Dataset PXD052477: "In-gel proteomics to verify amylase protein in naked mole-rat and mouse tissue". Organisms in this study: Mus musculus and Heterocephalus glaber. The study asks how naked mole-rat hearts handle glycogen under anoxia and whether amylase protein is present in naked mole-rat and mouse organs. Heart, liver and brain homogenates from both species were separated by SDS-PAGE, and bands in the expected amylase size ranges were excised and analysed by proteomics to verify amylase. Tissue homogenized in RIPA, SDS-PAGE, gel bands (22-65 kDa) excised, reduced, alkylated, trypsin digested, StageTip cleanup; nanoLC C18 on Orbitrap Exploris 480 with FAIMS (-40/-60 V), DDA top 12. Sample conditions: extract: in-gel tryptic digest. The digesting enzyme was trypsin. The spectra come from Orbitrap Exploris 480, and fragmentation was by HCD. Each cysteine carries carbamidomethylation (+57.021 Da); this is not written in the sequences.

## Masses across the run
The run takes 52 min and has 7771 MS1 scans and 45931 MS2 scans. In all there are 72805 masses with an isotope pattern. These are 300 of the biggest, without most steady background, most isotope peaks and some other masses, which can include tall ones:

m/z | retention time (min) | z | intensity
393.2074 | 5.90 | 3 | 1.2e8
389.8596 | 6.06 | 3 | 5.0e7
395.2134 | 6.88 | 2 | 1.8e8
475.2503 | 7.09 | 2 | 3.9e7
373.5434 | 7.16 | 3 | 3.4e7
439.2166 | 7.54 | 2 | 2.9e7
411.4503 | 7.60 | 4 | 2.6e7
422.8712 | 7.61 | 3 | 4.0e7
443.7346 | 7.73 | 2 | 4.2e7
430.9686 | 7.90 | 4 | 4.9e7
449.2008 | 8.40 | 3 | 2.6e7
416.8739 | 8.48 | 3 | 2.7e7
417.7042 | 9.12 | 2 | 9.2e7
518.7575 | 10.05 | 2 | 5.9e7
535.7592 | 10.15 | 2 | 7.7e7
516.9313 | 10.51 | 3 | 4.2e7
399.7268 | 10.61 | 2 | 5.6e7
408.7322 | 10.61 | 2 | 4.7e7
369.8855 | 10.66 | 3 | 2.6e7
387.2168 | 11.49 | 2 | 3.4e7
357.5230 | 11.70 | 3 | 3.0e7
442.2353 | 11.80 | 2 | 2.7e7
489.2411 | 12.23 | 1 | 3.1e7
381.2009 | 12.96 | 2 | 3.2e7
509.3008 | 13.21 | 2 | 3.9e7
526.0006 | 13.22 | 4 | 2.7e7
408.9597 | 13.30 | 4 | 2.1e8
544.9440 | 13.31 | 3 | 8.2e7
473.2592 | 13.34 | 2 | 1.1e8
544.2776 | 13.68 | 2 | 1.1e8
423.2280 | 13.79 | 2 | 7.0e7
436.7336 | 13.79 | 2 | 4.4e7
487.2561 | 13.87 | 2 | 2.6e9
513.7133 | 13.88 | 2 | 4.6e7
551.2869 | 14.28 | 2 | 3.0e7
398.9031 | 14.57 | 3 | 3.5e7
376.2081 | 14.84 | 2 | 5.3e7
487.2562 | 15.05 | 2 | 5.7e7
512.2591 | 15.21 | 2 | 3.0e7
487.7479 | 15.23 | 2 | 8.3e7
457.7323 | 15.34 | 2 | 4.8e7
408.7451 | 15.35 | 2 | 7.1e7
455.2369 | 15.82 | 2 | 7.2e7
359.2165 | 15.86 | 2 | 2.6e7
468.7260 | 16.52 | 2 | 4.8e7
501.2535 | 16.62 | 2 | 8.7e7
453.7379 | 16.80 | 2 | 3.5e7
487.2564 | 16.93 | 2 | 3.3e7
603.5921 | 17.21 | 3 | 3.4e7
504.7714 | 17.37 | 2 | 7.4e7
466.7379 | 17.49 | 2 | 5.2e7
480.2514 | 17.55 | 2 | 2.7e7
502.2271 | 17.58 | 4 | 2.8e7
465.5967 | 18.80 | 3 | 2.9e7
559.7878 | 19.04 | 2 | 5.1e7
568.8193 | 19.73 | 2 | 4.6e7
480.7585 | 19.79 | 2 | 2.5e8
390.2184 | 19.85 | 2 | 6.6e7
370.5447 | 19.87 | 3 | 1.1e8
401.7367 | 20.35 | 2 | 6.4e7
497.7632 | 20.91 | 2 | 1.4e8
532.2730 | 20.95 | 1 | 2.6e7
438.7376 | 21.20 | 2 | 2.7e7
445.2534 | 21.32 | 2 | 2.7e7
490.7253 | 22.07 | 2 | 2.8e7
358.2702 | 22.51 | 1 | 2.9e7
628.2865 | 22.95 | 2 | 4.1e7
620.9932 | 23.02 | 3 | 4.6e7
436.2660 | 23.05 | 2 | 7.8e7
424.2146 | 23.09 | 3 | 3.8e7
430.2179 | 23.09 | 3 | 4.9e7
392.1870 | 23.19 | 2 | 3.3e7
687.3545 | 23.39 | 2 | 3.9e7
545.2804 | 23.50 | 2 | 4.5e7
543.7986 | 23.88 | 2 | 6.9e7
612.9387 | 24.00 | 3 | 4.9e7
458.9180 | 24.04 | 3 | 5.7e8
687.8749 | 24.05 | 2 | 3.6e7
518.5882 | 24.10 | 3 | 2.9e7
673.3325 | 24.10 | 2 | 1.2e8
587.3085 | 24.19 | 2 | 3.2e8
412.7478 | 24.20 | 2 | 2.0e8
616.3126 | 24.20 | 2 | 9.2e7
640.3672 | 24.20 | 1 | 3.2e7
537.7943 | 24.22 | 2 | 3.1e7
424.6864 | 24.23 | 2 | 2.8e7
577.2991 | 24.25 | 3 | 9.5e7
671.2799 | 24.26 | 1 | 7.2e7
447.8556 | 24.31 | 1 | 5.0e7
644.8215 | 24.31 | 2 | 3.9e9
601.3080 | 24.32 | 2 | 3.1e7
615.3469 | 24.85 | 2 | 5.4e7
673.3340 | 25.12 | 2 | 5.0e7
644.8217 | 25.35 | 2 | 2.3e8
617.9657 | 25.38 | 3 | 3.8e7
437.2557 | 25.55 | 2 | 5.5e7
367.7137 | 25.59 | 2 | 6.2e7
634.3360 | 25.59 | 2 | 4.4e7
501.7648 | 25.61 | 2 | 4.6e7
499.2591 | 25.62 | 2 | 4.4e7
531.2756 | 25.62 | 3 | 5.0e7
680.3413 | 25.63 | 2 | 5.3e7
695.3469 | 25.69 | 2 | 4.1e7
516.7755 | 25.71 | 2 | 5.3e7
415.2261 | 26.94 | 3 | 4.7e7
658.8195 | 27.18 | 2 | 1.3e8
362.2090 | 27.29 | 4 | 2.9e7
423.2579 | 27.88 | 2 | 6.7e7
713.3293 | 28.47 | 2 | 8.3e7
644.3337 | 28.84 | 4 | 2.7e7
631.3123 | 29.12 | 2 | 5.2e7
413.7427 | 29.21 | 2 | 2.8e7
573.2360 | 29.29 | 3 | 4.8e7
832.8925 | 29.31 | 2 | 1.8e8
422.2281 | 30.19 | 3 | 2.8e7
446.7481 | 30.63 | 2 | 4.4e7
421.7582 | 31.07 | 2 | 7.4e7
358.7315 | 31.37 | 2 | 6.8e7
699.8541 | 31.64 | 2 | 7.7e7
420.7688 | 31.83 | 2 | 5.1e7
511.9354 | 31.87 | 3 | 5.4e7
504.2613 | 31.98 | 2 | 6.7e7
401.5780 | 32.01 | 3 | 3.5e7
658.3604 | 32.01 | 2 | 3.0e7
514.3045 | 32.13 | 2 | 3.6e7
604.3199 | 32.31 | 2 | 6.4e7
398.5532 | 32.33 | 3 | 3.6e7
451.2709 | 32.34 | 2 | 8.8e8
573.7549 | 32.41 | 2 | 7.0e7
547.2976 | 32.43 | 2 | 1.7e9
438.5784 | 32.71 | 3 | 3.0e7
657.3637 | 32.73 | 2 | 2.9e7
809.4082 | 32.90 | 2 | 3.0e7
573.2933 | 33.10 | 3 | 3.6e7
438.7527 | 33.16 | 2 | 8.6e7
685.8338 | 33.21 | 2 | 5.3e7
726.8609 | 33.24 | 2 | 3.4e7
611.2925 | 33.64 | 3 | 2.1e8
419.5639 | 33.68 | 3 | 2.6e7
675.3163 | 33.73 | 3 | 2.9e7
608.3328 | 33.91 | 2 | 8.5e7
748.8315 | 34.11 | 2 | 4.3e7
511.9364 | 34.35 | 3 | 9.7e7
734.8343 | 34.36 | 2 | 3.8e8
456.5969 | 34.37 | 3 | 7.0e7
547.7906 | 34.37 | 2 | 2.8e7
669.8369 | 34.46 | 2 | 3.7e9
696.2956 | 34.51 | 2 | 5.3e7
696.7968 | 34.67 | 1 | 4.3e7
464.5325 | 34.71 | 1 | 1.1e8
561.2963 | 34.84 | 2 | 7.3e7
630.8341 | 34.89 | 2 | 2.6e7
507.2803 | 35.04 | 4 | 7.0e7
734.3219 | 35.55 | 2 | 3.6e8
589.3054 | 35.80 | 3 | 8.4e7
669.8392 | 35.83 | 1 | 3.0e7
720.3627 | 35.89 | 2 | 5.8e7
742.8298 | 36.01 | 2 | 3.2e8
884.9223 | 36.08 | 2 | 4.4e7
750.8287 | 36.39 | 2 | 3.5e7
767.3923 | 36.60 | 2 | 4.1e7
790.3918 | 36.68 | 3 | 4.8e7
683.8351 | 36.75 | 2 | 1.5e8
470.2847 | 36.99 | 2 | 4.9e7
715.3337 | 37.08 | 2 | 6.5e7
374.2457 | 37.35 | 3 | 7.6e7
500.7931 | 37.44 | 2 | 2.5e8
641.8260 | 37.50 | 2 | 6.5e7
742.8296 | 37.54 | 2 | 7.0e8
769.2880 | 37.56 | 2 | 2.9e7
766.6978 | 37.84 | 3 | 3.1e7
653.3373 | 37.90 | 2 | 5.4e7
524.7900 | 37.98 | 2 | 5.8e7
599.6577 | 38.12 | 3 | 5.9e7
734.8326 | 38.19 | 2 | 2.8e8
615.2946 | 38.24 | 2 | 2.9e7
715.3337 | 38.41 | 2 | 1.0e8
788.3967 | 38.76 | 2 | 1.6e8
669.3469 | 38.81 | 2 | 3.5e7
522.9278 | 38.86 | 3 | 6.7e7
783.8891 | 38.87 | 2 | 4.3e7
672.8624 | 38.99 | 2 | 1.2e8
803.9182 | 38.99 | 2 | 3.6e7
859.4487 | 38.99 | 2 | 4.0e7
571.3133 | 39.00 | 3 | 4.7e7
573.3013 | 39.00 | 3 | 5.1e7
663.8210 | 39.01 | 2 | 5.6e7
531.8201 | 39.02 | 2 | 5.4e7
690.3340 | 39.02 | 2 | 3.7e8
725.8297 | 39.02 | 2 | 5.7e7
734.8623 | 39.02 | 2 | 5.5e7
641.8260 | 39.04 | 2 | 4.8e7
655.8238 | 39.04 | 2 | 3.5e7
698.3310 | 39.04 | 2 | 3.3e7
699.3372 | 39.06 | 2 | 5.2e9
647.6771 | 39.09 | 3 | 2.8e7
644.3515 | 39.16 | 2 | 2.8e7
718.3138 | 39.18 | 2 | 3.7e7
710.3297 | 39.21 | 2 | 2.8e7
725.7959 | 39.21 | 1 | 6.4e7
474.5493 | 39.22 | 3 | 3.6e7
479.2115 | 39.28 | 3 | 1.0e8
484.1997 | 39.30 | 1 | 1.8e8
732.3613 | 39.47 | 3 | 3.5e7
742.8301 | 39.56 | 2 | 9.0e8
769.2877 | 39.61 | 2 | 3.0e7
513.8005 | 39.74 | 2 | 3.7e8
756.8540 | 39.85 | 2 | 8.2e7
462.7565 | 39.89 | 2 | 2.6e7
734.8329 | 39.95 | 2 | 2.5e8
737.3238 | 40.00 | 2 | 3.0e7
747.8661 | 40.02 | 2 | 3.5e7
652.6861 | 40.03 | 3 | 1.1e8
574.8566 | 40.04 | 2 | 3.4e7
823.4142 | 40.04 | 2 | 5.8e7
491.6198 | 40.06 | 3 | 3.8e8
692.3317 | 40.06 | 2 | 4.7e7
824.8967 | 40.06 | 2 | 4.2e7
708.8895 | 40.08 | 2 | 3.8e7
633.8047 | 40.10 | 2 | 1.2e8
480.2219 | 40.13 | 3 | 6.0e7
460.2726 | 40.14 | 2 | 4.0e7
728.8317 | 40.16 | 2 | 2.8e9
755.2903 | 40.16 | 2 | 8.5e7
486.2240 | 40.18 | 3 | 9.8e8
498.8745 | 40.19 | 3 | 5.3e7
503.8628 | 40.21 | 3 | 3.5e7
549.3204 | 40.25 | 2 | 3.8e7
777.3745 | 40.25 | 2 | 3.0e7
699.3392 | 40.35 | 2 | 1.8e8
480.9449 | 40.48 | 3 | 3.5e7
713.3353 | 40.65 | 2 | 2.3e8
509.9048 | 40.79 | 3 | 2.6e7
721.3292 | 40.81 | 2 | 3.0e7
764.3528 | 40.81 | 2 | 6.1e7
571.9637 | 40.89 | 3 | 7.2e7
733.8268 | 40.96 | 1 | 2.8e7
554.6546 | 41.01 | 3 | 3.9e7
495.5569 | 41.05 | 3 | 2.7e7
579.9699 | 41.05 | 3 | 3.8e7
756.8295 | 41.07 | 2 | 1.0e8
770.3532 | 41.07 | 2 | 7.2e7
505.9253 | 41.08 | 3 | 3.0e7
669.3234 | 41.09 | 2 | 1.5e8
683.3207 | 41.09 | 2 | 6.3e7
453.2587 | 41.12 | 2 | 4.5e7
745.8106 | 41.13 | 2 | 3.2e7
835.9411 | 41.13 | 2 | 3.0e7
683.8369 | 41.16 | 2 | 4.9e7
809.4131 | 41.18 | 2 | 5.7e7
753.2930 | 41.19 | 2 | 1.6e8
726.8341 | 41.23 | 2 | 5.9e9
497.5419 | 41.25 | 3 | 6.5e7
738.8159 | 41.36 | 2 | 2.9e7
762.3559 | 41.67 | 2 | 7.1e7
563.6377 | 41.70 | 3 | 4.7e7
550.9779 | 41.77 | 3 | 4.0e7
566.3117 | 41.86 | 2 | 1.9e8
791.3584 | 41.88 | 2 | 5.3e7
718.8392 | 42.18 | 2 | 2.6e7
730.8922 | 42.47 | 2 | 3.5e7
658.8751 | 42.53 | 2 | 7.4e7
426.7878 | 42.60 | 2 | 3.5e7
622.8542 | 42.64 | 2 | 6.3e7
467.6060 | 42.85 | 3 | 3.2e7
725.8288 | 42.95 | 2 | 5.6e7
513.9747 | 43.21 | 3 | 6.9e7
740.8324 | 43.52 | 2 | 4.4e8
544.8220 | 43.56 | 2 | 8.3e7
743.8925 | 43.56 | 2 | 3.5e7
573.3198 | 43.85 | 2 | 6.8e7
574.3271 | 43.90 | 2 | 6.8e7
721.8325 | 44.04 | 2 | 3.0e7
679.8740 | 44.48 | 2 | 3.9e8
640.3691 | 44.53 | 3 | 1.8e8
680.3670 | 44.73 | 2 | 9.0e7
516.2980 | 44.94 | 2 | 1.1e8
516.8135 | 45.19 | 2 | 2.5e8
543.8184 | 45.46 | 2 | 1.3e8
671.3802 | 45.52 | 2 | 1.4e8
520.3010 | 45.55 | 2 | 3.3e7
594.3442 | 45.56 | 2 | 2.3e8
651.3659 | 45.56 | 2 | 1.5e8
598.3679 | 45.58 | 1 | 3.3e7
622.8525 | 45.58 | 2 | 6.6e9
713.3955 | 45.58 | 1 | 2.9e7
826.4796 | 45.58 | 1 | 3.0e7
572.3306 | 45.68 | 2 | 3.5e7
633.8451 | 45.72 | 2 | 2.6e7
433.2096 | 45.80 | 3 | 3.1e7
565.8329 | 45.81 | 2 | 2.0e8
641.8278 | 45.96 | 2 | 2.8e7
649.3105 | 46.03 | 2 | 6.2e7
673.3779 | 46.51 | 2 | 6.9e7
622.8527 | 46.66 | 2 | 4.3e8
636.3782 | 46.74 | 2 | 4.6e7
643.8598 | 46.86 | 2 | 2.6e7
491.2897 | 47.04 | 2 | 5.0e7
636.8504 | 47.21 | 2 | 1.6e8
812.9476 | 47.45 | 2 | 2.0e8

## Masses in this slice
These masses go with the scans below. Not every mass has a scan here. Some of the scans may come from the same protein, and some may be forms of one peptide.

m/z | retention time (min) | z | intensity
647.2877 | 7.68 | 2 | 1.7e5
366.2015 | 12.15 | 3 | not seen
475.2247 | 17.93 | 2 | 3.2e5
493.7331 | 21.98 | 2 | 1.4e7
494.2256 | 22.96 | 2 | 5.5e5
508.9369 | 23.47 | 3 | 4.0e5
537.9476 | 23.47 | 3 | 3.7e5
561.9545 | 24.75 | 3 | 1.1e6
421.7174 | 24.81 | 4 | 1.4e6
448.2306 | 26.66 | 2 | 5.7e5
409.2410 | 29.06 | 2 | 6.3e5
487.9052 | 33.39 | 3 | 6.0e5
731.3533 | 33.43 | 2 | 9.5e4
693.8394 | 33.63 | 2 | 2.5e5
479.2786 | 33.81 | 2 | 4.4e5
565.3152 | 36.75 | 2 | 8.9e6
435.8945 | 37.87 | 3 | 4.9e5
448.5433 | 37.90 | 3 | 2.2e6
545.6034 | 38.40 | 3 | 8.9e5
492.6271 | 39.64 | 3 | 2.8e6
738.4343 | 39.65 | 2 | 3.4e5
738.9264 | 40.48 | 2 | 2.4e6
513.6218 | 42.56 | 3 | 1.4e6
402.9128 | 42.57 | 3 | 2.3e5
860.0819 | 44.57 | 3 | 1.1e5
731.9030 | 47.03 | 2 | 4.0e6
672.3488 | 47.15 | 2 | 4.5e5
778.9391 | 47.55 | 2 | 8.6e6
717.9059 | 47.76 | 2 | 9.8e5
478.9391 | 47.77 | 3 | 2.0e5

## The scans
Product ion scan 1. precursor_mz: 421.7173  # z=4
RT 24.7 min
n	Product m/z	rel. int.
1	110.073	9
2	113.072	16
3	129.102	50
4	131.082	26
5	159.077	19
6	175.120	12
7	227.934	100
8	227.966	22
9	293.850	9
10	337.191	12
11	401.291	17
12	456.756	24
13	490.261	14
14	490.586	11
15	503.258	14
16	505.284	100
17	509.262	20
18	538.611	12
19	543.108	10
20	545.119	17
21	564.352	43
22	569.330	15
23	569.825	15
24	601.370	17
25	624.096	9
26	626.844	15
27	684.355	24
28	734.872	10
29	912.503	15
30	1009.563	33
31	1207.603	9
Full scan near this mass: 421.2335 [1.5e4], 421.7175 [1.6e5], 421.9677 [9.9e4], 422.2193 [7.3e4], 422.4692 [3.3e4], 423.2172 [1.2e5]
Peak annotations: [(175.120, "y1+ +R"), (401.291, "y3+ +IL"), (564.352, "y4+ +Y"), (912.503, "y8+"), (456.756, "y8++"), (1009.563, "y9+ +P"), (505.284, "y9++"), (337.191, "y9+++"), (569.330, "y10++ +K"), (626.844, "y11++ +D"), (684.355, "y12++ +N(+0.98)"), (734.872, "y13++ +T"), (490.261, "y13+++"), (509.262, "y14+++ +G"), (159.077, "b2+ +AS"), (131.082, "a2+"), (110.073, "H immonium")]
Possible identities:
* ASGTN(+0.98)DKPGGPHYILR	98%
Source protein: Multifunctional fusion protein (GW7_09685, G5BZM2, Heterocephalus glaber)

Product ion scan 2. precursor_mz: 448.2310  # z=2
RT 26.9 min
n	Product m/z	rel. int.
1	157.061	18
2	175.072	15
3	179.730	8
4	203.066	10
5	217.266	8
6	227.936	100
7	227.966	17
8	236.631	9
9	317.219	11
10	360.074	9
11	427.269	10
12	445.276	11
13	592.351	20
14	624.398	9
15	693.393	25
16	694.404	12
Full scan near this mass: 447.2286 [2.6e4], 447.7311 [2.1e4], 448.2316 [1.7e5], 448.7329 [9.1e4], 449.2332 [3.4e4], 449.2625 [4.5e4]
Peak annotations: [(317.219, "y3+ +GLK"), (445.276, "y4+ +Q"), (592.351, "y5+ +F"), (693.393, "y6+ +T"), (203.066, "b2+ +SD"), (427.269, "y4-H2O+"), (175.072, "a2+")]
Possible identities:
* SDTFQGLK	99%
Source protein: Osteomodulin (Prelp, A0AAX6PWX8, Heterocephalus glaber)

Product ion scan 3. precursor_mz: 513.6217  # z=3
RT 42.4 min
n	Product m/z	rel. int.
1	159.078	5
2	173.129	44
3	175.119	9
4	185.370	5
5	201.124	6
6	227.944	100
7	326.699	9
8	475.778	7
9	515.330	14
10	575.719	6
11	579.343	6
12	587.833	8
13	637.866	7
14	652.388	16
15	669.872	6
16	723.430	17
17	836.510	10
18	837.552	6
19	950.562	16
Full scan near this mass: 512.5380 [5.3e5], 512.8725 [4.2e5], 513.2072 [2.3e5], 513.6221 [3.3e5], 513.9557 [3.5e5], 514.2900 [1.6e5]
Peak annotations: [(175.119, "y1+ +R"), (515.330, "y4+ +NIL"), (652.388, "y5+ +H"), (326.699, "y5++"), (723.430, "y6+ +A"), (836.510, "y7+ +L"), (950.562, "y8+ +N"), (475.778, "y8++"), (669.872, "y11++ +M(+15.99)QL"), (201.124, "b2+ +SL"), (587.833, "y10-NH3++"), (173.129, "a2+")]
Possible identities:
* SLM(+15.99)QLNLAHNILR	99%
Source protein: Osteomodulin (Prelp, A0AAX6PWX8, Heterocephalus glaber)

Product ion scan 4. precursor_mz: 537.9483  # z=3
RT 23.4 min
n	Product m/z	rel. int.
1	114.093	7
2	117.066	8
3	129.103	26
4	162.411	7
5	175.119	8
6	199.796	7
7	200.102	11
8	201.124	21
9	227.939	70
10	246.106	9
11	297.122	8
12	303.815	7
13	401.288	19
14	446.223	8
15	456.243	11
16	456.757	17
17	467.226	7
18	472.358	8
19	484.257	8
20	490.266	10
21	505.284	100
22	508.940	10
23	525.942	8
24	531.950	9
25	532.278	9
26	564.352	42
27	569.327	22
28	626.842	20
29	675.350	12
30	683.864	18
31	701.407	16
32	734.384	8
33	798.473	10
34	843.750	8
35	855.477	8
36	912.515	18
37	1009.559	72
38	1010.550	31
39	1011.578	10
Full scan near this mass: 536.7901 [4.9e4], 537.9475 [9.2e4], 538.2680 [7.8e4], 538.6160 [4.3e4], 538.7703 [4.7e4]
Against scan 1, this peptide measures about 72.02 Da lighter. Shared peaks include scan 1's y3+, y4+, y8+, y8++, y9+, y9++, y10++ and y11++.
Peak annotations: [(175.119, "y1+ +R"), (401.288, "y3+ +IL"), (564.352, "y4+ +Y"), (701.407, "y5+ +H"), (798.473, "y6+ +P"), (855.477, "y7+ +G"), (912.515, "y8+ +G"), (456.757, "y8++"), (1009.559, "y9+ +P"), (505.284, "y9++"), (569.327, "y10++ +K"), (626.842, "y11++ +D"), (683.864, "y12++ +N"), (734.384, "y13++ +T"), (508.940, "y14+++ +G"), (246.106, "b3+ +SGT"), (675.350, "y12-NH3++"), (117.066, "a2+"), (531.950, "prec-H2O+++"), (532.278, "prec-NH3+++")]
Possible identities:
* SGTNDKPGGPHYILR	99%
Source protein: Multifunctional fusion protein (GW7_09685, G5BZM2, Heterocephalus glaber)

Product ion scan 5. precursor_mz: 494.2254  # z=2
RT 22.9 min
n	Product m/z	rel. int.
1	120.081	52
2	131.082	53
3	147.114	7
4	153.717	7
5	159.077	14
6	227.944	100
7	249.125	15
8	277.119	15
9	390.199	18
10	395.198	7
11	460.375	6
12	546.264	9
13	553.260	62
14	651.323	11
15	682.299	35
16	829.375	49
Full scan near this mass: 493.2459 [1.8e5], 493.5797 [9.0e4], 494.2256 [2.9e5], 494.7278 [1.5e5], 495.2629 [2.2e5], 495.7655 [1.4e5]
Peak annotations: [(147.114, "y1+ +K"), (390.199, "y4+ +GGQ(+0.98)"), (553.260, "y5+ +Y"), (682.299, "y6+ +E"), (829.375, "y7+ +F"), (159.077, "b2+ +SA"), (131.082, "a2+"), (249.125, "int. FE-CO"), (277.119, "int. FE"), (120.081, "F immonium")]
Possible identities:
* SAFEYGGQ(+0.98)K	95%
Source protein: Multifunctional fusion protein (GW7_09685, G5BZM2, Heterocephalus glaber)

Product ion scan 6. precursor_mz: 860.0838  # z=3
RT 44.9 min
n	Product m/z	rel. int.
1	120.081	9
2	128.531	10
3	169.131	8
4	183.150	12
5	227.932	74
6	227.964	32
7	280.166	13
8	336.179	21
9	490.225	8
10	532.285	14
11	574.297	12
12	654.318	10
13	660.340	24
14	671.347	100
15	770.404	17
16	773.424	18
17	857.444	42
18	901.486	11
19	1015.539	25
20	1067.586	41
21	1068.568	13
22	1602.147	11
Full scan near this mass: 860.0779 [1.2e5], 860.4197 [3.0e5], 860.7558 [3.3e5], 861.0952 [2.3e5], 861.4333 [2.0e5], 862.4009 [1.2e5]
Peak annotations: [(574.297, "y5+"), (671.347, "y6+ +P"), (336.179, "y6++"), (770.404, "y7+ +V"), (857.444, "y8+ +S"), (1067.586, "y10+ +PI"), (654.318, "y6-NH3+"), (120.081, "F immonium")]
Possible identities:
* FNAQFAM(+15.99)ELEGEQPISVPPSTNR	60%
Source protein: Multifunctional fusion protein (GW7_09685, G5BZM2, Heterocephalus glaber), if the peptide is right

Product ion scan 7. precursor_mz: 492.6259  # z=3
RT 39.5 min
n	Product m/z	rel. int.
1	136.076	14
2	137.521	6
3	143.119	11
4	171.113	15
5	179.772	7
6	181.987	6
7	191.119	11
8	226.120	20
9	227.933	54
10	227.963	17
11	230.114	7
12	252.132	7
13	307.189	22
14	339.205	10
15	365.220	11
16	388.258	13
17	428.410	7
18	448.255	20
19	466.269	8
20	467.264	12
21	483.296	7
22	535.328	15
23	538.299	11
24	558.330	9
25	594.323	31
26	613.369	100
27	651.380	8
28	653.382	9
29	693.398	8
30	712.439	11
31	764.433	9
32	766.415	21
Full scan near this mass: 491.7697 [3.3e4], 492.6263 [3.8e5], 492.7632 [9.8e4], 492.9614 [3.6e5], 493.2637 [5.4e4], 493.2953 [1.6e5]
Peak annotations: [(388.258, "y3+ +IQK"), (613.369, "y5+ +PQ"), (307.189, "y5++"), (712.439, "y6+ +V"), (653.382, "y12++"), (171.113, "b2+ +VA"), (365.220, "b4+ +PP"), (535.328, "b6+ +GL"), (764.433, "b8+ +TQ"), (143.119, "a2+"), (226.120, "int. PQ"), (230.114, "int. TQ"), (339.205, "int. PQI"), (466.269, "int. PPGLT"), (467.264, "int. PQIQ")]
Possible identities:
* VAPPGLTQVPQIQK	90%
Source protein: Sodium/potassium-transporting ATPase subunit beta (GW7_09541, G5CB51, Heterocephalus glaber)

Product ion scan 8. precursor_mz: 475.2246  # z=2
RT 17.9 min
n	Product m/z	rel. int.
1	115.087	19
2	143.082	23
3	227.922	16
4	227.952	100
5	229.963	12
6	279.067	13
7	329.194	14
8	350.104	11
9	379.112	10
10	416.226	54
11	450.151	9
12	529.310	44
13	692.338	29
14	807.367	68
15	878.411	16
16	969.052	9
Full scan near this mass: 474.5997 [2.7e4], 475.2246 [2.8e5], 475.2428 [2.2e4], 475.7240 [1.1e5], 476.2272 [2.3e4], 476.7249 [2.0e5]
Peak annotations: [(329.194, "y3+ +GPR"), (416.226, "y4+ +S"), (529.310, "y5+ +L"), (692.338, "y6+ +M(+31.99)"), (807.367, "y7+ +D"), (878.411, "y8+ +A"), (143.082, "b2+ +AA"), (115.087, "a2+"), (279.067, "int. DM(+31.99)"), (350.104, "int. ADM(+31.99)")]
Possible identities:
* AADM(+31.99)LSGPR	90%
Source protein: Multifunctional fusion protein (GW7_09685, G5BZM2, Heterocephalus glaber)

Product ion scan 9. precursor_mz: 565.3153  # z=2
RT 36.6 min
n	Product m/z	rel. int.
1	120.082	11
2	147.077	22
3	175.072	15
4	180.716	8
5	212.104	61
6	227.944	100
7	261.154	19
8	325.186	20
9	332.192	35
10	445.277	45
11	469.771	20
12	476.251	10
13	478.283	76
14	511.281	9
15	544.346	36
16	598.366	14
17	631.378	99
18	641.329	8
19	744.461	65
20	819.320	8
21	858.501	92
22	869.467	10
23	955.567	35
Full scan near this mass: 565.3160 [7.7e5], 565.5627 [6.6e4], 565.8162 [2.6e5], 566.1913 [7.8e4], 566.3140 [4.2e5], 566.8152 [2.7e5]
Peak annotations: [(261.154, "y3+ +GGK"), (332.192, "y4+ +A"), (445.277, "y5+ +L"), (544.346, "y6+ +V"), (631.378, "y7+ +S"), (744.461, "y8+ +L"), (858.501, "y9+ +N"), (478.283, "y10++ +P"), (175.072, "b2+ +SS"), (869.467, "b9+"), (469.771, "y10-NH3++"), (147.077, "a2+"), (212.104, "int. PN"), (325.186, "int. PNL")]
Possible identities:
* SSPNLSVLAGGK	99%
Source protein: Multifunctional fusion protein (GW7_09685, G5BZM2, Heterocephalus glaber)

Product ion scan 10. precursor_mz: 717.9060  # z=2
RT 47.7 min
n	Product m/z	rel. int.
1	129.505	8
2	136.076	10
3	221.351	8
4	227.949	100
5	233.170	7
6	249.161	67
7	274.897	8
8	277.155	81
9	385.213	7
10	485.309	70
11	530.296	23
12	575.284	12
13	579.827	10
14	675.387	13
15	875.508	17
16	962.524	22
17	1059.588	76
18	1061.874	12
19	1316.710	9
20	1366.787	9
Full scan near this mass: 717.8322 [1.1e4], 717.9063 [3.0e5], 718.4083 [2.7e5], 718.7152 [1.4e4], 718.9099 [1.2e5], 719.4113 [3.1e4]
Peak annotations: [(485.309, "y4+"), (675.387, "y5+ +W(+3.99)"), (875.508, "y7+ +SL"), (962.524, "y8+ +S"), (1059.588, "y9+ +P"), (530.296, "y9++"), (579.827, "y10++ +V"), (277.155, "b2+ +LY"), (249.161, "a2+"), (575.284, "int. PSSLW(+3.99)"), (136.076, "Y immonium")]
Possible identities:
* LYVPSSLW(+3.99)PQIK	90%
Source protein: Multifunctional fusion protein (GW7_09685, G5BZM2, Heterocephalus glaber)

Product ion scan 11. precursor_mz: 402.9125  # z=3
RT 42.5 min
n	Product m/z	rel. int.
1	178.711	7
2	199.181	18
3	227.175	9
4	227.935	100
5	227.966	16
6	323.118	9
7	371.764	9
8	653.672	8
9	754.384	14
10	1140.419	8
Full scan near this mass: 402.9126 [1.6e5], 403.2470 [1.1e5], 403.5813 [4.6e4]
Peak annotations: [(754.384, "y6+"), (227.175, "b2+ +LL"), (199.181, "a2+")]
Possible identities:
* LLLLDLQHNK	60%
Source protein: Osteomodulin (Prelp, A0AAX6PWX8, Heterocephalus glaber), if the peptide is right

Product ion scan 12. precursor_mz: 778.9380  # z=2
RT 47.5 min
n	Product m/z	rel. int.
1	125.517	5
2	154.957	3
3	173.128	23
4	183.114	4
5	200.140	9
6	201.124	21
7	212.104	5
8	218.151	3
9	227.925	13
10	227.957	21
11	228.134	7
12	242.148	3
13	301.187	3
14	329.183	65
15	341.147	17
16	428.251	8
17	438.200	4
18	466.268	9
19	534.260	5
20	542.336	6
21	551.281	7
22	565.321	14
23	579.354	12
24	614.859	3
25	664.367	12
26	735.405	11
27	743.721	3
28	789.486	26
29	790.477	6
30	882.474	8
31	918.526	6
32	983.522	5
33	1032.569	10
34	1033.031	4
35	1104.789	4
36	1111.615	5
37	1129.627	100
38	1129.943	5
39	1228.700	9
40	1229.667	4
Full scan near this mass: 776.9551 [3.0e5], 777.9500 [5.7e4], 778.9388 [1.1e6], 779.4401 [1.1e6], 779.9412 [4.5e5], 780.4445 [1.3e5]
Peak annotations: [(466.268, "y4+"), (579.354, "y5+ +L"), (789.486, "y7+ +PI"), (918.526, "y8+ +E"), (1032.569, "y9+ +N"), (1129.627, "y10+ +P"), (565.321, "y10++"), (1228.700, "y11+ +V"), (614.859, "y11++"), (201.124, "b2+ +SL"), (329.183, "b3+ +Q"), (428.251, "b4+ +V"), (1111.615, "y10-H2O+"), (183.114, "b2-H2O+"), (173.128, "a2+"), (301.187, "a3+"), (200.140, "int. QV-CO"), (212.104, "int. PN"), (228.134, "int. QV"), (341.147, "int. PNE"), (438.200, "int. PNEP"), (542.336, "int. PILAF"), (551.281, "int. PNEPI"), (664.367, "int. PNEPIL")]
Possible identities:
* SLQVPNEPILAFTK	99%
Source protein: Multifunctional fusion protein (GW7_09685, G5BZM2, Heterocephalus glaber)

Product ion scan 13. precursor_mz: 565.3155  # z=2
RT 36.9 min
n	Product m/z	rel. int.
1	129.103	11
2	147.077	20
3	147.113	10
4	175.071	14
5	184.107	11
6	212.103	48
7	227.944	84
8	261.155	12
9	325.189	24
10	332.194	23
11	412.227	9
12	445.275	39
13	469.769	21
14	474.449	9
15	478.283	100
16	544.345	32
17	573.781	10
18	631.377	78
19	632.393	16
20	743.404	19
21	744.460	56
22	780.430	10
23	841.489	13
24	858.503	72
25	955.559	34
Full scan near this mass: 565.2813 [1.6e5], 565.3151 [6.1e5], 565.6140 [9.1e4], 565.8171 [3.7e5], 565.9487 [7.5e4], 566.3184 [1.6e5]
The same precursor as scan 9 and at about the same time. Shared peaks include that scan's y3+, y4+, y5+, y6+, y7+, y8+, y9+ and y10++.
Peak annotations: [(147.113, "y1+ +K"), (261.155, "y3+ +GG"), (332.194, "y4+ +A"), (445.275, "y5+ +L"), (544.345, "y6+ +V"), (631.377, "y7+ +S"), (744.460, "y8+ +L"), (858.503, "y9+ +N"), (955.559, "y10+ +P"), (478.283, "y10++"), (175.071, "b2+ +SS"), (129.103, "y1-H2O+"), (469.769, "y10-NH3++"), (780.430, "b8-H2O+"), (147.077, "a2+"), (184.107, "int. PN-CO"), (212.103, "int. PN"), (325.189, "int. PNL")]
Possible identities:
* SSPNLSVLAGGK	99%
Source protein: Multifunctional fusion protein (GW7_09685, G5BZM2, Heterocephalus glaber)

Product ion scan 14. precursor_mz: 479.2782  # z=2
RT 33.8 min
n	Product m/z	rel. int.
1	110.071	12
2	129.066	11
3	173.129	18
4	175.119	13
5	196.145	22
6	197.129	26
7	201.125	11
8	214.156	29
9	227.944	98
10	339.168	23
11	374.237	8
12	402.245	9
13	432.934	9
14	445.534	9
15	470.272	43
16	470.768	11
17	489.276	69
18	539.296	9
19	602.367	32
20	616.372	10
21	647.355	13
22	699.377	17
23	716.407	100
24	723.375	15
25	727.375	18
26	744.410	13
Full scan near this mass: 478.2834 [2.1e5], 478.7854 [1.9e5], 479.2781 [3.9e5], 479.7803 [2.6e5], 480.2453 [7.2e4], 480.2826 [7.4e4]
Peak annotations: [(175.119, "y1+ +R"), (402.245, "y3+ +NI"), (489.276, "y4+ +S"), (602.367, "y5+ +L"), (716.407, "y6+ +N"), (699.377, "y6-NH3+"), (339.168, "b3-NH3+"), (214.156, "a2+"), (470.272, "prec-H2O++"), (470.768, "prec-NH3++"), (173.129, "int. LS-CO"), (201.125, "int. LS")]
Possible identities:
* QINLSNIR	95%
Source protein: Staphylococcal nuclease domain-containing protein 1 (Snd1, Q78PY7, Mus musculus)

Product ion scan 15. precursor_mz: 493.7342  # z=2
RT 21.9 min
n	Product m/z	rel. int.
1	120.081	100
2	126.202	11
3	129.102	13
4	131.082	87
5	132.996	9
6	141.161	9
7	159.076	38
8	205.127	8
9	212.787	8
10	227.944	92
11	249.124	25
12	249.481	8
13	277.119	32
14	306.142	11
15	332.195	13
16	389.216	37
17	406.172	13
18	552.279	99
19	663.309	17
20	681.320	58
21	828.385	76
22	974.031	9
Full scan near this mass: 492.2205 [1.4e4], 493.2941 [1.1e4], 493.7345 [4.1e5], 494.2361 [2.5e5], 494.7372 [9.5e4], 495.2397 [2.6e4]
Relative to scan 5, this peptide measures about 0.98 Da lighter. The peaks in common include scan 5's b2+. Shifted by that mass: scan 5's y4+ to 389.216, y5+ to 552.279, y6+ to 681.320, y7+ to 828.385.
Peak annotations: [(332.195, "y3+ +GQK"), (389.216, "y4+ +G"), (552.279, "y5+ +Y"), (681.320, "y6+ +E"), (828.385, "y7+ +F"), (159.076, "b2+ +SA"), (306.142, "b3+ +F"), (129.102, "y1-H2O+"), (663.309, "y6-H2O+"), (131.082, "a2+"), (249.124, "int. FE-CO"), (277.119, "int. FE"), (406.172, "int. YGGQ"), (120.081, "F immonium")]
Possible identities:
* SAFEYGGQK	99%
Source protein: Multifunctional fusion protein (GW7_09685, G5BZM2, Heterocephalus glaber)

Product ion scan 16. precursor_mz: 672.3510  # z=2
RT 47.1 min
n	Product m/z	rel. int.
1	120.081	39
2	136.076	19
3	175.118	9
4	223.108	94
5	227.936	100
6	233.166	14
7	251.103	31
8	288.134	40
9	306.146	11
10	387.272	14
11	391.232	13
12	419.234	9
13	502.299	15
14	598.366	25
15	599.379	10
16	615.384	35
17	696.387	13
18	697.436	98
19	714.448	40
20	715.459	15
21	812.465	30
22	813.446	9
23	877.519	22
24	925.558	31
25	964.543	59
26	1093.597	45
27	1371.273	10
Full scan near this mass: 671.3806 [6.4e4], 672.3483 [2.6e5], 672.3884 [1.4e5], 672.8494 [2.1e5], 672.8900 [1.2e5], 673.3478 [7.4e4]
Peak annotations: [(175.118, "y1+ +R"), (387.272, "y3+ +IV"), (502.299, "y4+ +N(+0.98)"), (615.384, "y5+ +L"), (714.448, "y6+ +V"), (877.519, "y7+ +Y"), (964.543, "y8+ +S"), (1093.597, "y9+ +E"), (251.103, "b2+ +SY"), (598.366, "y5-NH3+"), (697.436, "y6-NH3+"), (223.108, "a2+"), (136.076, "Y immonium")]
Possible identities:
* SYESYVLN(+0.98)IVR	90%
Source protein: Sodium/potassium-transporting ATPase subunit beta (GW7_09541, G5CB51, Heterocephalus glaber)

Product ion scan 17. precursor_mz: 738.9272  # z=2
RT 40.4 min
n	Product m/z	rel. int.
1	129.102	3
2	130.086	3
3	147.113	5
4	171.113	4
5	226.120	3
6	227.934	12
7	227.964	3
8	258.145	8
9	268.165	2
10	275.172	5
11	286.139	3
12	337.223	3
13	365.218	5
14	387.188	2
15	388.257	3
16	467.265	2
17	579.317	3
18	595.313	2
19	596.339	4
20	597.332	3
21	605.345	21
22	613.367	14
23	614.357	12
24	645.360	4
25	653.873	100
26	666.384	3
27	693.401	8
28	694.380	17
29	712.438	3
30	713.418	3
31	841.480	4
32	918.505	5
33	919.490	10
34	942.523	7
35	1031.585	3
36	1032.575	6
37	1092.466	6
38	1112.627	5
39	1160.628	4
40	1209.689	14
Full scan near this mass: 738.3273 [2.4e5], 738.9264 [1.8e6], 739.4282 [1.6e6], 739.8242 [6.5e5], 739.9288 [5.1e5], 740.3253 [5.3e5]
Compared with scan 7, the neutral mass is about 0.98 Da heavier. Shared peaks include that scan's b2+, b4+, y3+, y5+ and y6+. Moved by the same mass, divided by the ion's charge: scan 7's y12++ to 653.873.
Peak annotations: [(147.113, "y1+ +K"), (275.172, "y2+ +Q"), (388.257, "y3+ +I"), (613.367, "y5+ +PQ"), (712.438, "y6+ +V"), (841.480, "y7+ +Q(+0.98)"), (942.523, "y8+ +T"), (1112.627, "y10+ +GL"), (1209.689, "y11+ +P"), (605.345, "y11++"), (653.873, "y12++ +P"), (171.113, "b2+ +VA"), (268.165, "b3+ +P"), (365.218, "b4+ +P"), (129.102, "y1-H2O+"), (130.086, "y1-NH3+"), (258.145, "y2-NH3+"), (596.339, "y5-NH3+"), (645.360, "y12-NH3++"), (337.223, "a4+"), (226.120, "int. PQ"), (467.265, "int. PQIQ"), (595.313, "int. PPGLTQ(+0.98)")]
Possible identities:
* VAPPGLTQ(+0.98)VPQIQK	80%
* VAPPGLTQVPQ(+0.98)IQK	20%
Too few site-determining ions to place the modification firmly.
Source protein: Sodium/potassium-transporting ATPase subunit beta (GW7_09541, G5CB51, Heterocephalus glaber)

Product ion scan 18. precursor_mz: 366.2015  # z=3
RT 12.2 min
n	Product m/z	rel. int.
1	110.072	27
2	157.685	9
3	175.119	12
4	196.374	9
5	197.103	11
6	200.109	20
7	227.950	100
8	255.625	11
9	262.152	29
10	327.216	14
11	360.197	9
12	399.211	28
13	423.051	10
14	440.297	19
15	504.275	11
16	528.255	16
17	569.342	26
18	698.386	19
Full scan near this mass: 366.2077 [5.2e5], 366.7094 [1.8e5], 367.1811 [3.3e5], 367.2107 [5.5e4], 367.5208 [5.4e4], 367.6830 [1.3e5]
Peak annotations: [(175.119, "y1+ +R"), (262.152, "y2+ +S"), (399.211, "y3+ +H"), (200.109, "y3++"), (528.255, "y4+ +E"), (327.216, "b3+ +GRL"), (440.297, "b4+ +L"), (569.342, "b5+ +E"), (698.386, "b6+ +E"), (255.625, "y4-H2O++"), (197.103, "b2-NH3+"), (360.197, "prec-H2O+++"), (110.072, "H immonium")]
Possible identities:
* GRLLEEHSR	99%
Source protein: Multifunctional fusion protein (GW7_09685, G5BZM2, Heterocephalus glaber)

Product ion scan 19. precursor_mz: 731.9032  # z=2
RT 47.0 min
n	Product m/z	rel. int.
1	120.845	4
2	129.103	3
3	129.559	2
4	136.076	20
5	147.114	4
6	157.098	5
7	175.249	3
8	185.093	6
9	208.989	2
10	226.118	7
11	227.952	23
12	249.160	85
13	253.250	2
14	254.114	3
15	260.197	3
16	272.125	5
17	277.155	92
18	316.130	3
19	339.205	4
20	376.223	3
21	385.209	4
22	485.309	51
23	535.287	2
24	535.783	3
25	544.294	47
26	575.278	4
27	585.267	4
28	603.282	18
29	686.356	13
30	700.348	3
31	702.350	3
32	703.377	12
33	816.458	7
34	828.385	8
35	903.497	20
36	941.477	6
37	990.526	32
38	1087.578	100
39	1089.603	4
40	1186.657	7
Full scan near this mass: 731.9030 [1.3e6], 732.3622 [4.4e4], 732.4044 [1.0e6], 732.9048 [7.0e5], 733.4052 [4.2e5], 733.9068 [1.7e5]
Compared with scan 10, this peptide measures about 27.99 Da heavier. The peaks in common include scan 10's b2+ and y4+. Shifted by that mass, divided by the ion's charge: scan 10's y5+ to 703.377, y7+ to 903.497, y8+ to 990.526, y9+ to 1087.578, y9++ to 544.294.
Peak annotations: [(147.114, "y1+ +K"), (260.197, "y2+ +I"), (485.309, "y4+ +PQ"), (703.377, "y5+ +W(+31.99)"), (816.458, "y6+ +L"), (903.497, "y7+ +S"), (990.526, "y8+ +S"), (1087.578, "y9+ +P"), (544.294, "y9++"), (1186.657, "y10+ +V"), (277.155, "b2+ +LY"), (376.223, "b3+ +V"), (129.103, "y1-H2O+"), (686.356, "y5-NH3+"), (535.287, "y9-H2O++"), (535.783, "y9-NH3++"), (249.160, "a2+"), (157.098, "int. PS-CO"), (185.093, "int. PS"), (226.118, "int. PQ"), (254.114, "int. PSS-H2O"), (272.125, "int. PSS"), (316.130, "int. W(+31.99)P"), (339.205, "int. PQI"), (385.209, "int. PSSL"), (603.282, "int. PSSLW(+31.99)"), (136.076, "Y immonium")]
Possible identities:
* LYVPSSLW(+31.99)PQIK	90%
Source protein: Multifunctional fusion protein (GW7_09685, G5BZM2, Heterocephalus glaber)

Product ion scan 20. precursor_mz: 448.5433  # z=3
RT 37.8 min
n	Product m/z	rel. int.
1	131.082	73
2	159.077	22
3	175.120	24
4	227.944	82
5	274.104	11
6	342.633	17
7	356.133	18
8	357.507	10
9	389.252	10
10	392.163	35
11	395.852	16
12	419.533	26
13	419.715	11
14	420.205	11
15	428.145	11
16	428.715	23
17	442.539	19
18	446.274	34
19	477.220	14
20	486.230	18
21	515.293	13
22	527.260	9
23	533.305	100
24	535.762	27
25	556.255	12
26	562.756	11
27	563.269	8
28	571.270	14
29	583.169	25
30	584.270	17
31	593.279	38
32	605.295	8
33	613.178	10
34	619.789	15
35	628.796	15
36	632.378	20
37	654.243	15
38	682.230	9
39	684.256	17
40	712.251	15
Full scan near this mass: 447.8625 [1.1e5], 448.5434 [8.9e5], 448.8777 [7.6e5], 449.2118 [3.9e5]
Peak annotations: [(175.120, "y1+ +R"), (389.252, "y3+ +TL"), (446.274, "y4+ +G"), (533.305, "y5+ +S"), (632.378, "y6+ +V"), (486.230, "y9++ +D(+37.95)SV"), (535.762, "y10++ +V"), (593.279, "y11++ +D"), (395.852, "y11+++"), (628.796, "y12++ +A"), (419.533, "y12+++"), (159.077, "b2+ +SA"), (274.104, "b3+ +D"), (613.178, "b6+ +VD(+37.95)S"), (712.251, "b7+ +V"), (515.293, "y5-H2O+"), (477.220, "y9-H2O++"), (584.270, "y11-H2O++"), (619.789, "y12-H2O++"), (131.082, "a2+"), (684.256, "a7+"), (442.539, "prec-H2O+++")]
Possible identities:
* SADVDSVVSGTLR + a calcium ion in place of two protons (+37.947 Da) (site open)	90%
Source protein: Multifunctional fusion protein (GW7_09685, G5BZM2, Heterocephalus glaber)

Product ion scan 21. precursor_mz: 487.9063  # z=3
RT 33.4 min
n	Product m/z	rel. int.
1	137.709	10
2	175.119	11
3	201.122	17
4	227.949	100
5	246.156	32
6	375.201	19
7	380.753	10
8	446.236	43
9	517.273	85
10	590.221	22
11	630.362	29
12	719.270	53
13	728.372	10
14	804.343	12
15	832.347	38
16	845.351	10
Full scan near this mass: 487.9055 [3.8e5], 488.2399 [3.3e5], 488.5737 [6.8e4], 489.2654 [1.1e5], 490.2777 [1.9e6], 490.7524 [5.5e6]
Peak annotations: [(175.119, "y1+ +R"), (246.156, "y2+ +A"), (375.201, "y3+ +E"), (446.236, "y4+ +A"), (517.273, "y5+ +A"), (630.362, "y6+ +L"), (590.221, "b5+"), (719.270, "b6+ +E"), (832.347, "b7+ +L")]
Possible identities:
* SSHYDELLAAEAR	99%
Source protein: Staphylococcal nuclease domain-containing protein 1 (Snd1, Q78PY7, Mus musculus)

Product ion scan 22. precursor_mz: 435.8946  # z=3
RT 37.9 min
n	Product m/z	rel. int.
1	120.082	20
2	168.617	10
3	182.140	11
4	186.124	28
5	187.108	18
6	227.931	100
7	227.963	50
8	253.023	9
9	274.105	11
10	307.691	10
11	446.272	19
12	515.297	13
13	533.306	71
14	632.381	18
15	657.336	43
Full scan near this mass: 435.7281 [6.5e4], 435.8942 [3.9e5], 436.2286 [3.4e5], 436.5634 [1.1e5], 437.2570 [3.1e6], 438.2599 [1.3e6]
Against scan 20, the neutral mass is about 37.95 Da lighter. Recurring here: scan 20's b3+, y4+, y5+ and y6+.
Peak annotations: [(446.272, "y4+"), (533.306, "y5+ +S"), (632.381, "y6+ +V"), (274.105, "b3+ +SAD"), (186.124, "y3-H2O++"), (515.297, "y5-H2O+")]
Possible identities:
* SADVDSVVSGTLR	90%
Source protein: Multifunctional fusion protein (GW7_09685, G5BZM2, Heterocephalus glaber)

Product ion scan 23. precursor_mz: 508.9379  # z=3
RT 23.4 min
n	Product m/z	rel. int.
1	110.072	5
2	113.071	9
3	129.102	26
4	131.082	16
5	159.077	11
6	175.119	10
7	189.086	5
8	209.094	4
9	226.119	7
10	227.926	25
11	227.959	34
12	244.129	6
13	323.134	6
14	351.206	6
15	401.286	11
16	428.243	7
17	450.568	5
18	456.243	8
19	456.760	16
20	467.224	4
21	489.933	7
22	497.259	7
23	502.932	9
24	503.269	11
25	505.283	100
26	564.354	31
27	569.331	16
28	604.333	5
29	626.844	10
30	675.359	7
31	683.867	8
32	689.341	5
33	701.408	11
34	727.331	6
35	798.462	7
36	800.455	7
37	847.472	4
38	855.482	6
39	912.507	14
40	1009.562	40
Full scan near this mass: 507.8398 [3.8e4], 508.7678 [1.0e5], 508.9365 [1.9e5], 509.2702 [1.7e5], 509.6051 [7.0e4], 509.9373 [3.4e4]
Against scan 4, this peptide measures about 87.03 Da lighter. The two peak together, so the shorter may have broken off the longer in the ion source. Recurring here: that scan's y7+, y8+, y8++, y9+, y9++, y10++, y11++ and y12++. Shifted by that mass: that scan's b3+ to 159.077 (b2+ here).
Peak annotations: [(175.119, "y1+ +R"), (401.286, "y3+ +IL"), (564.354, "y4+ +Y"), (701.408, "y5+ +H"), (351.206, "y5++"), (798.462, "y6+ +P"), (855.482, "y7+ +G"), (428.243, "y7++"), (912.507, "y8+ +G"), (456.760, "y8++"), (1009.562, "y9+ +P"), (505.283, "y9++"), (569.331, "y10++ +K"), (626.844, "y11++ +D"), (683.867, "y12++ +N"), (456.243, "y12+++"), (489.933, "y13+++ +T"), (159.077, "b2+ +GT"), (727.331, "b8+"), (675.359, "y12-NH3++"), (131.082, "a2+"), (502.932, "prec-H2O+++"), (503.269, "prec-NH3+++"), (244.129, "int. DK"), (110.072, "H immonium")]
Possible identities:
* GTNDKPGGPHYILR	99%
Source protein: Multifunctional fusion protein (GW7_09685, G5BZM2, Heterocephalus glaber)

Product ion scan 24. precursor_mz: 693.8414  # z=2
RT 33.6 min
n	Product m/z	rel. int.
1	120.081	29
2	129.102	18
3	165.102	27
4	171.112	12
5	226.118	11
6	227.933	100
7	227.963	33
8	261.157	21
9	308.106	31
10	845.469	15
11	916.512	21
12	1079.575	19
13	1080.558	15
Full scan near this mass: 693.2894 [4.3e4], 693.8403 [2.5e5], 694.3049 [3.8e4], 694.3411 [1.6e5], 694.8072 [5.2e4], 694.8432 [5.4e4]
Peak annotations: [(261.157, "y2+ +NK"), (845.469, "y7+"), (916.512, "y8+ +A"), (1079.575, "y9+ +Y"), (308.106, "b2+ +FC"), (129.102, "y1-H2O+"), (120.081, "F immonium")]
Possible identities:
* FCYADKDLLNK	90%
Source protein: Multifunctional fusion protein (GW7_09685, G5BZM2, Heterocephalus glaber)

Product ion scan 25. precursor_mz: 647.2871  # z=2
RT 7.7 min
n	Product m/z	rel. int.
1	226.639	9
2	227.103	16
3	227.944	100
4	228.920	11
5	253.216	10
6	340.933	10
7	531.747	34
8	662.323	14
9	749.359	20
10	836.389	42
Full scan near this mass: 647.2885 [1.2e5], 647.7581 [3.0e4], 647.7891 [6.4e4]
Peak annotations: [(662.323, "y6+"), (749.359, "y7+ +S"), (836.389, "y8+ +S"), (531.747, "y10++ +PE"), (227.103, "int. PE")]
Possible identities:
* SGSPESSANTSRN	90%
Source protein: Poly(A) RNA polymerase, mitochondrial isoform X1 (Mtpap, A0AAX6PXG3, Heterocephalus glaber)

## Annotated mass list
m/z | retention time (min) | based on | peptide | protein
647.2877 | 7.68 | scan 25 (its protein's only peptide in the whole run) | SGSPESSANTSRN | Mtpap (rests on one peptide)
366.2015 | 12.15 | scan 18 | GRLLEEHSR | Multifunctional fusion protein (G5BZM2)
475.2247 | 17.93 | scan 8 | AADM(+31.99)LSGPR | Multifunctional fusion protein (G5BZM2)
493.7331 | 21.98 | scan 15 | SAFEYGGQK | Multifunctional fusion protein (G5BZM2)
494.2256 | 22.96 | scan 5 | SAFEYGGQ(+0.98)K | Multifunctional fusion protein (G5BZM2)
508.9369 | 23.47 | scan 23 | GTNDKPGGPHYILR | Multifunctional fusion protein (G5BZM2)
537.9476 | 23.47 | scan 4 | SGTNDKPGGPHYILR | Multifunctional fusion protein (G5BZM2)
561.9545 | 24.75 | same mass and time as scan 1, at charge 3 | ASGTN(+0.98)DKPGGPHYILR | Multifunctional fusion protein (G5BZM2)
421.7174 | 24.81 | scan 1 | ASGTN(+0.98)DKPGGPHYILR | Multifunctional fusion protein (G5BZM2)
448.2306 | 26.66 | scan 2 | SDTFQGLK | Prelp
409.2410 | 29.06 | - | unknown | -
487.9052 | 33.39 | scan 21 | SSHYDELLAAEAR | Snd1
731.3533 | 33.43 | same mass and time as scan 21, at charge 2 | SSHYDELLAAEAR | Snd1
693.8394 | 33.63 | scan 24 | FCYADKDLLNK | Multifunctional fusion protein (G5BZM2)
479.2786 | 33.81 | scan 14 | QINLSNIR | Snd1
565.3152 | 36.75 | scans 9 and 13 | SSPNLSVLAGGK | Multifunctional fusion protein (G5BZM2)
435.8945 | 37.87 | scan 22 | SADVDSVVSGTLR | Multifunctional fusion protein (G5BZM2)
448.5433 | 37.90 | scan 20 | SADVDSVVSGTLR, carrying a calcium ion in place of two protons (+37.947 Da) at an undetermined site | Multifunctional fusion protein (G5BZM2)
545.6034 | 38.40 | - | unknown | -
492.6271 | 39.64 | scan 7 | VAPPGLTQVPQIQK | Sodium/potassium-transporting ATPase subunit beta (G5CB51)
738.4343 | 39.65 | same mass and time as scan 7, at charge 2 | VAPPGLTQVPQIQK | Sodium/potassium-transporting ATPase subunit beta (G5CB51)
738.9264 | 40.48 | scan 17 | VAPPGLTQ(+0.98)VPQIQK (site uncertain) | Sodium/potassium-transporting ATPase subunit beta (G5CB51)
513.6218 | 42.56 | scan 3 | SLM(+15.99)QLNLAHNILR | Prelp
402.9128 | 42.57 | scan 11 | LLLLDLQHNK (uncertain) | Prelp, if the peptide is right
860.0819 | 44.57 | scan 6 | FNAQFAM(+15.99)ELEGEQPISVPPSTNR (uncertain) | Multifunctional fusion protein (G5BZM2), if the peptide is right
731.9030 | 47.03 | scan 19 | LYVPSSLW(+31.99)PQIK | Multifunctional fusion protein (G5BZM2)
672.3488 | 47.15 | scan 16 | SYESYVLN(+0.98)IVR | Sodium/potassium-transporting ATPase subunit beta (G5CB51)
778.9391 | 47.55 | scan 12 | SLQVPNEPILAFTK | Multifunctional fusion protein (G5BZM2)
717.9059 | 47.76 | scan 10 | LYVPSSLW(+3.99)PQIK | Multifunctional fusion protein (G5BZM2)
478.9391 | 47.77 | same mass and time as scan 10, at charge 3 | LYVPSSLW(+3.99)PQIK | Multifunctional fusion protein (G5BZM2)

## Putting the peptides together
- Scans 1, 4, 5, 8, 9, 10, 12, 13, 15, 18, 19, 20, 22, 23 and 24: 11 peptides of Multifunctional fusion protein (GW7_09685, G5BZM2, Heterocephalus glaber). These scans cover residues 29-42, 94-104, 131-139, 326-347, 354-374, 409-420 and 525-540 of its 563 residues. Scan 6 may belong here too.
- Scans 2 and 3: 2 peptides of Osteomodulin (Prelp, A0AAX6PWX8, Heterocephalus glaber). These scans cover residues 214-234 of its 668 residues. Scan 11 may belong here too.
- Scans 7, 16 and 17: 2 peptides of Sodium/potassium-transporting ATPase subunit beta (GW7_09541, G5CB51, Heterocephalus glaber). These scans cover residues 72-85 and 97-107 of its 309 residues.
- Scans 14 and 21: 2 peptides of Staphylococcal nuclease domain-containing protein 1 (Snd1, Q78PY7, Mus musculus). These scans cover residues 48-55 and 473-485 of its 910 residues.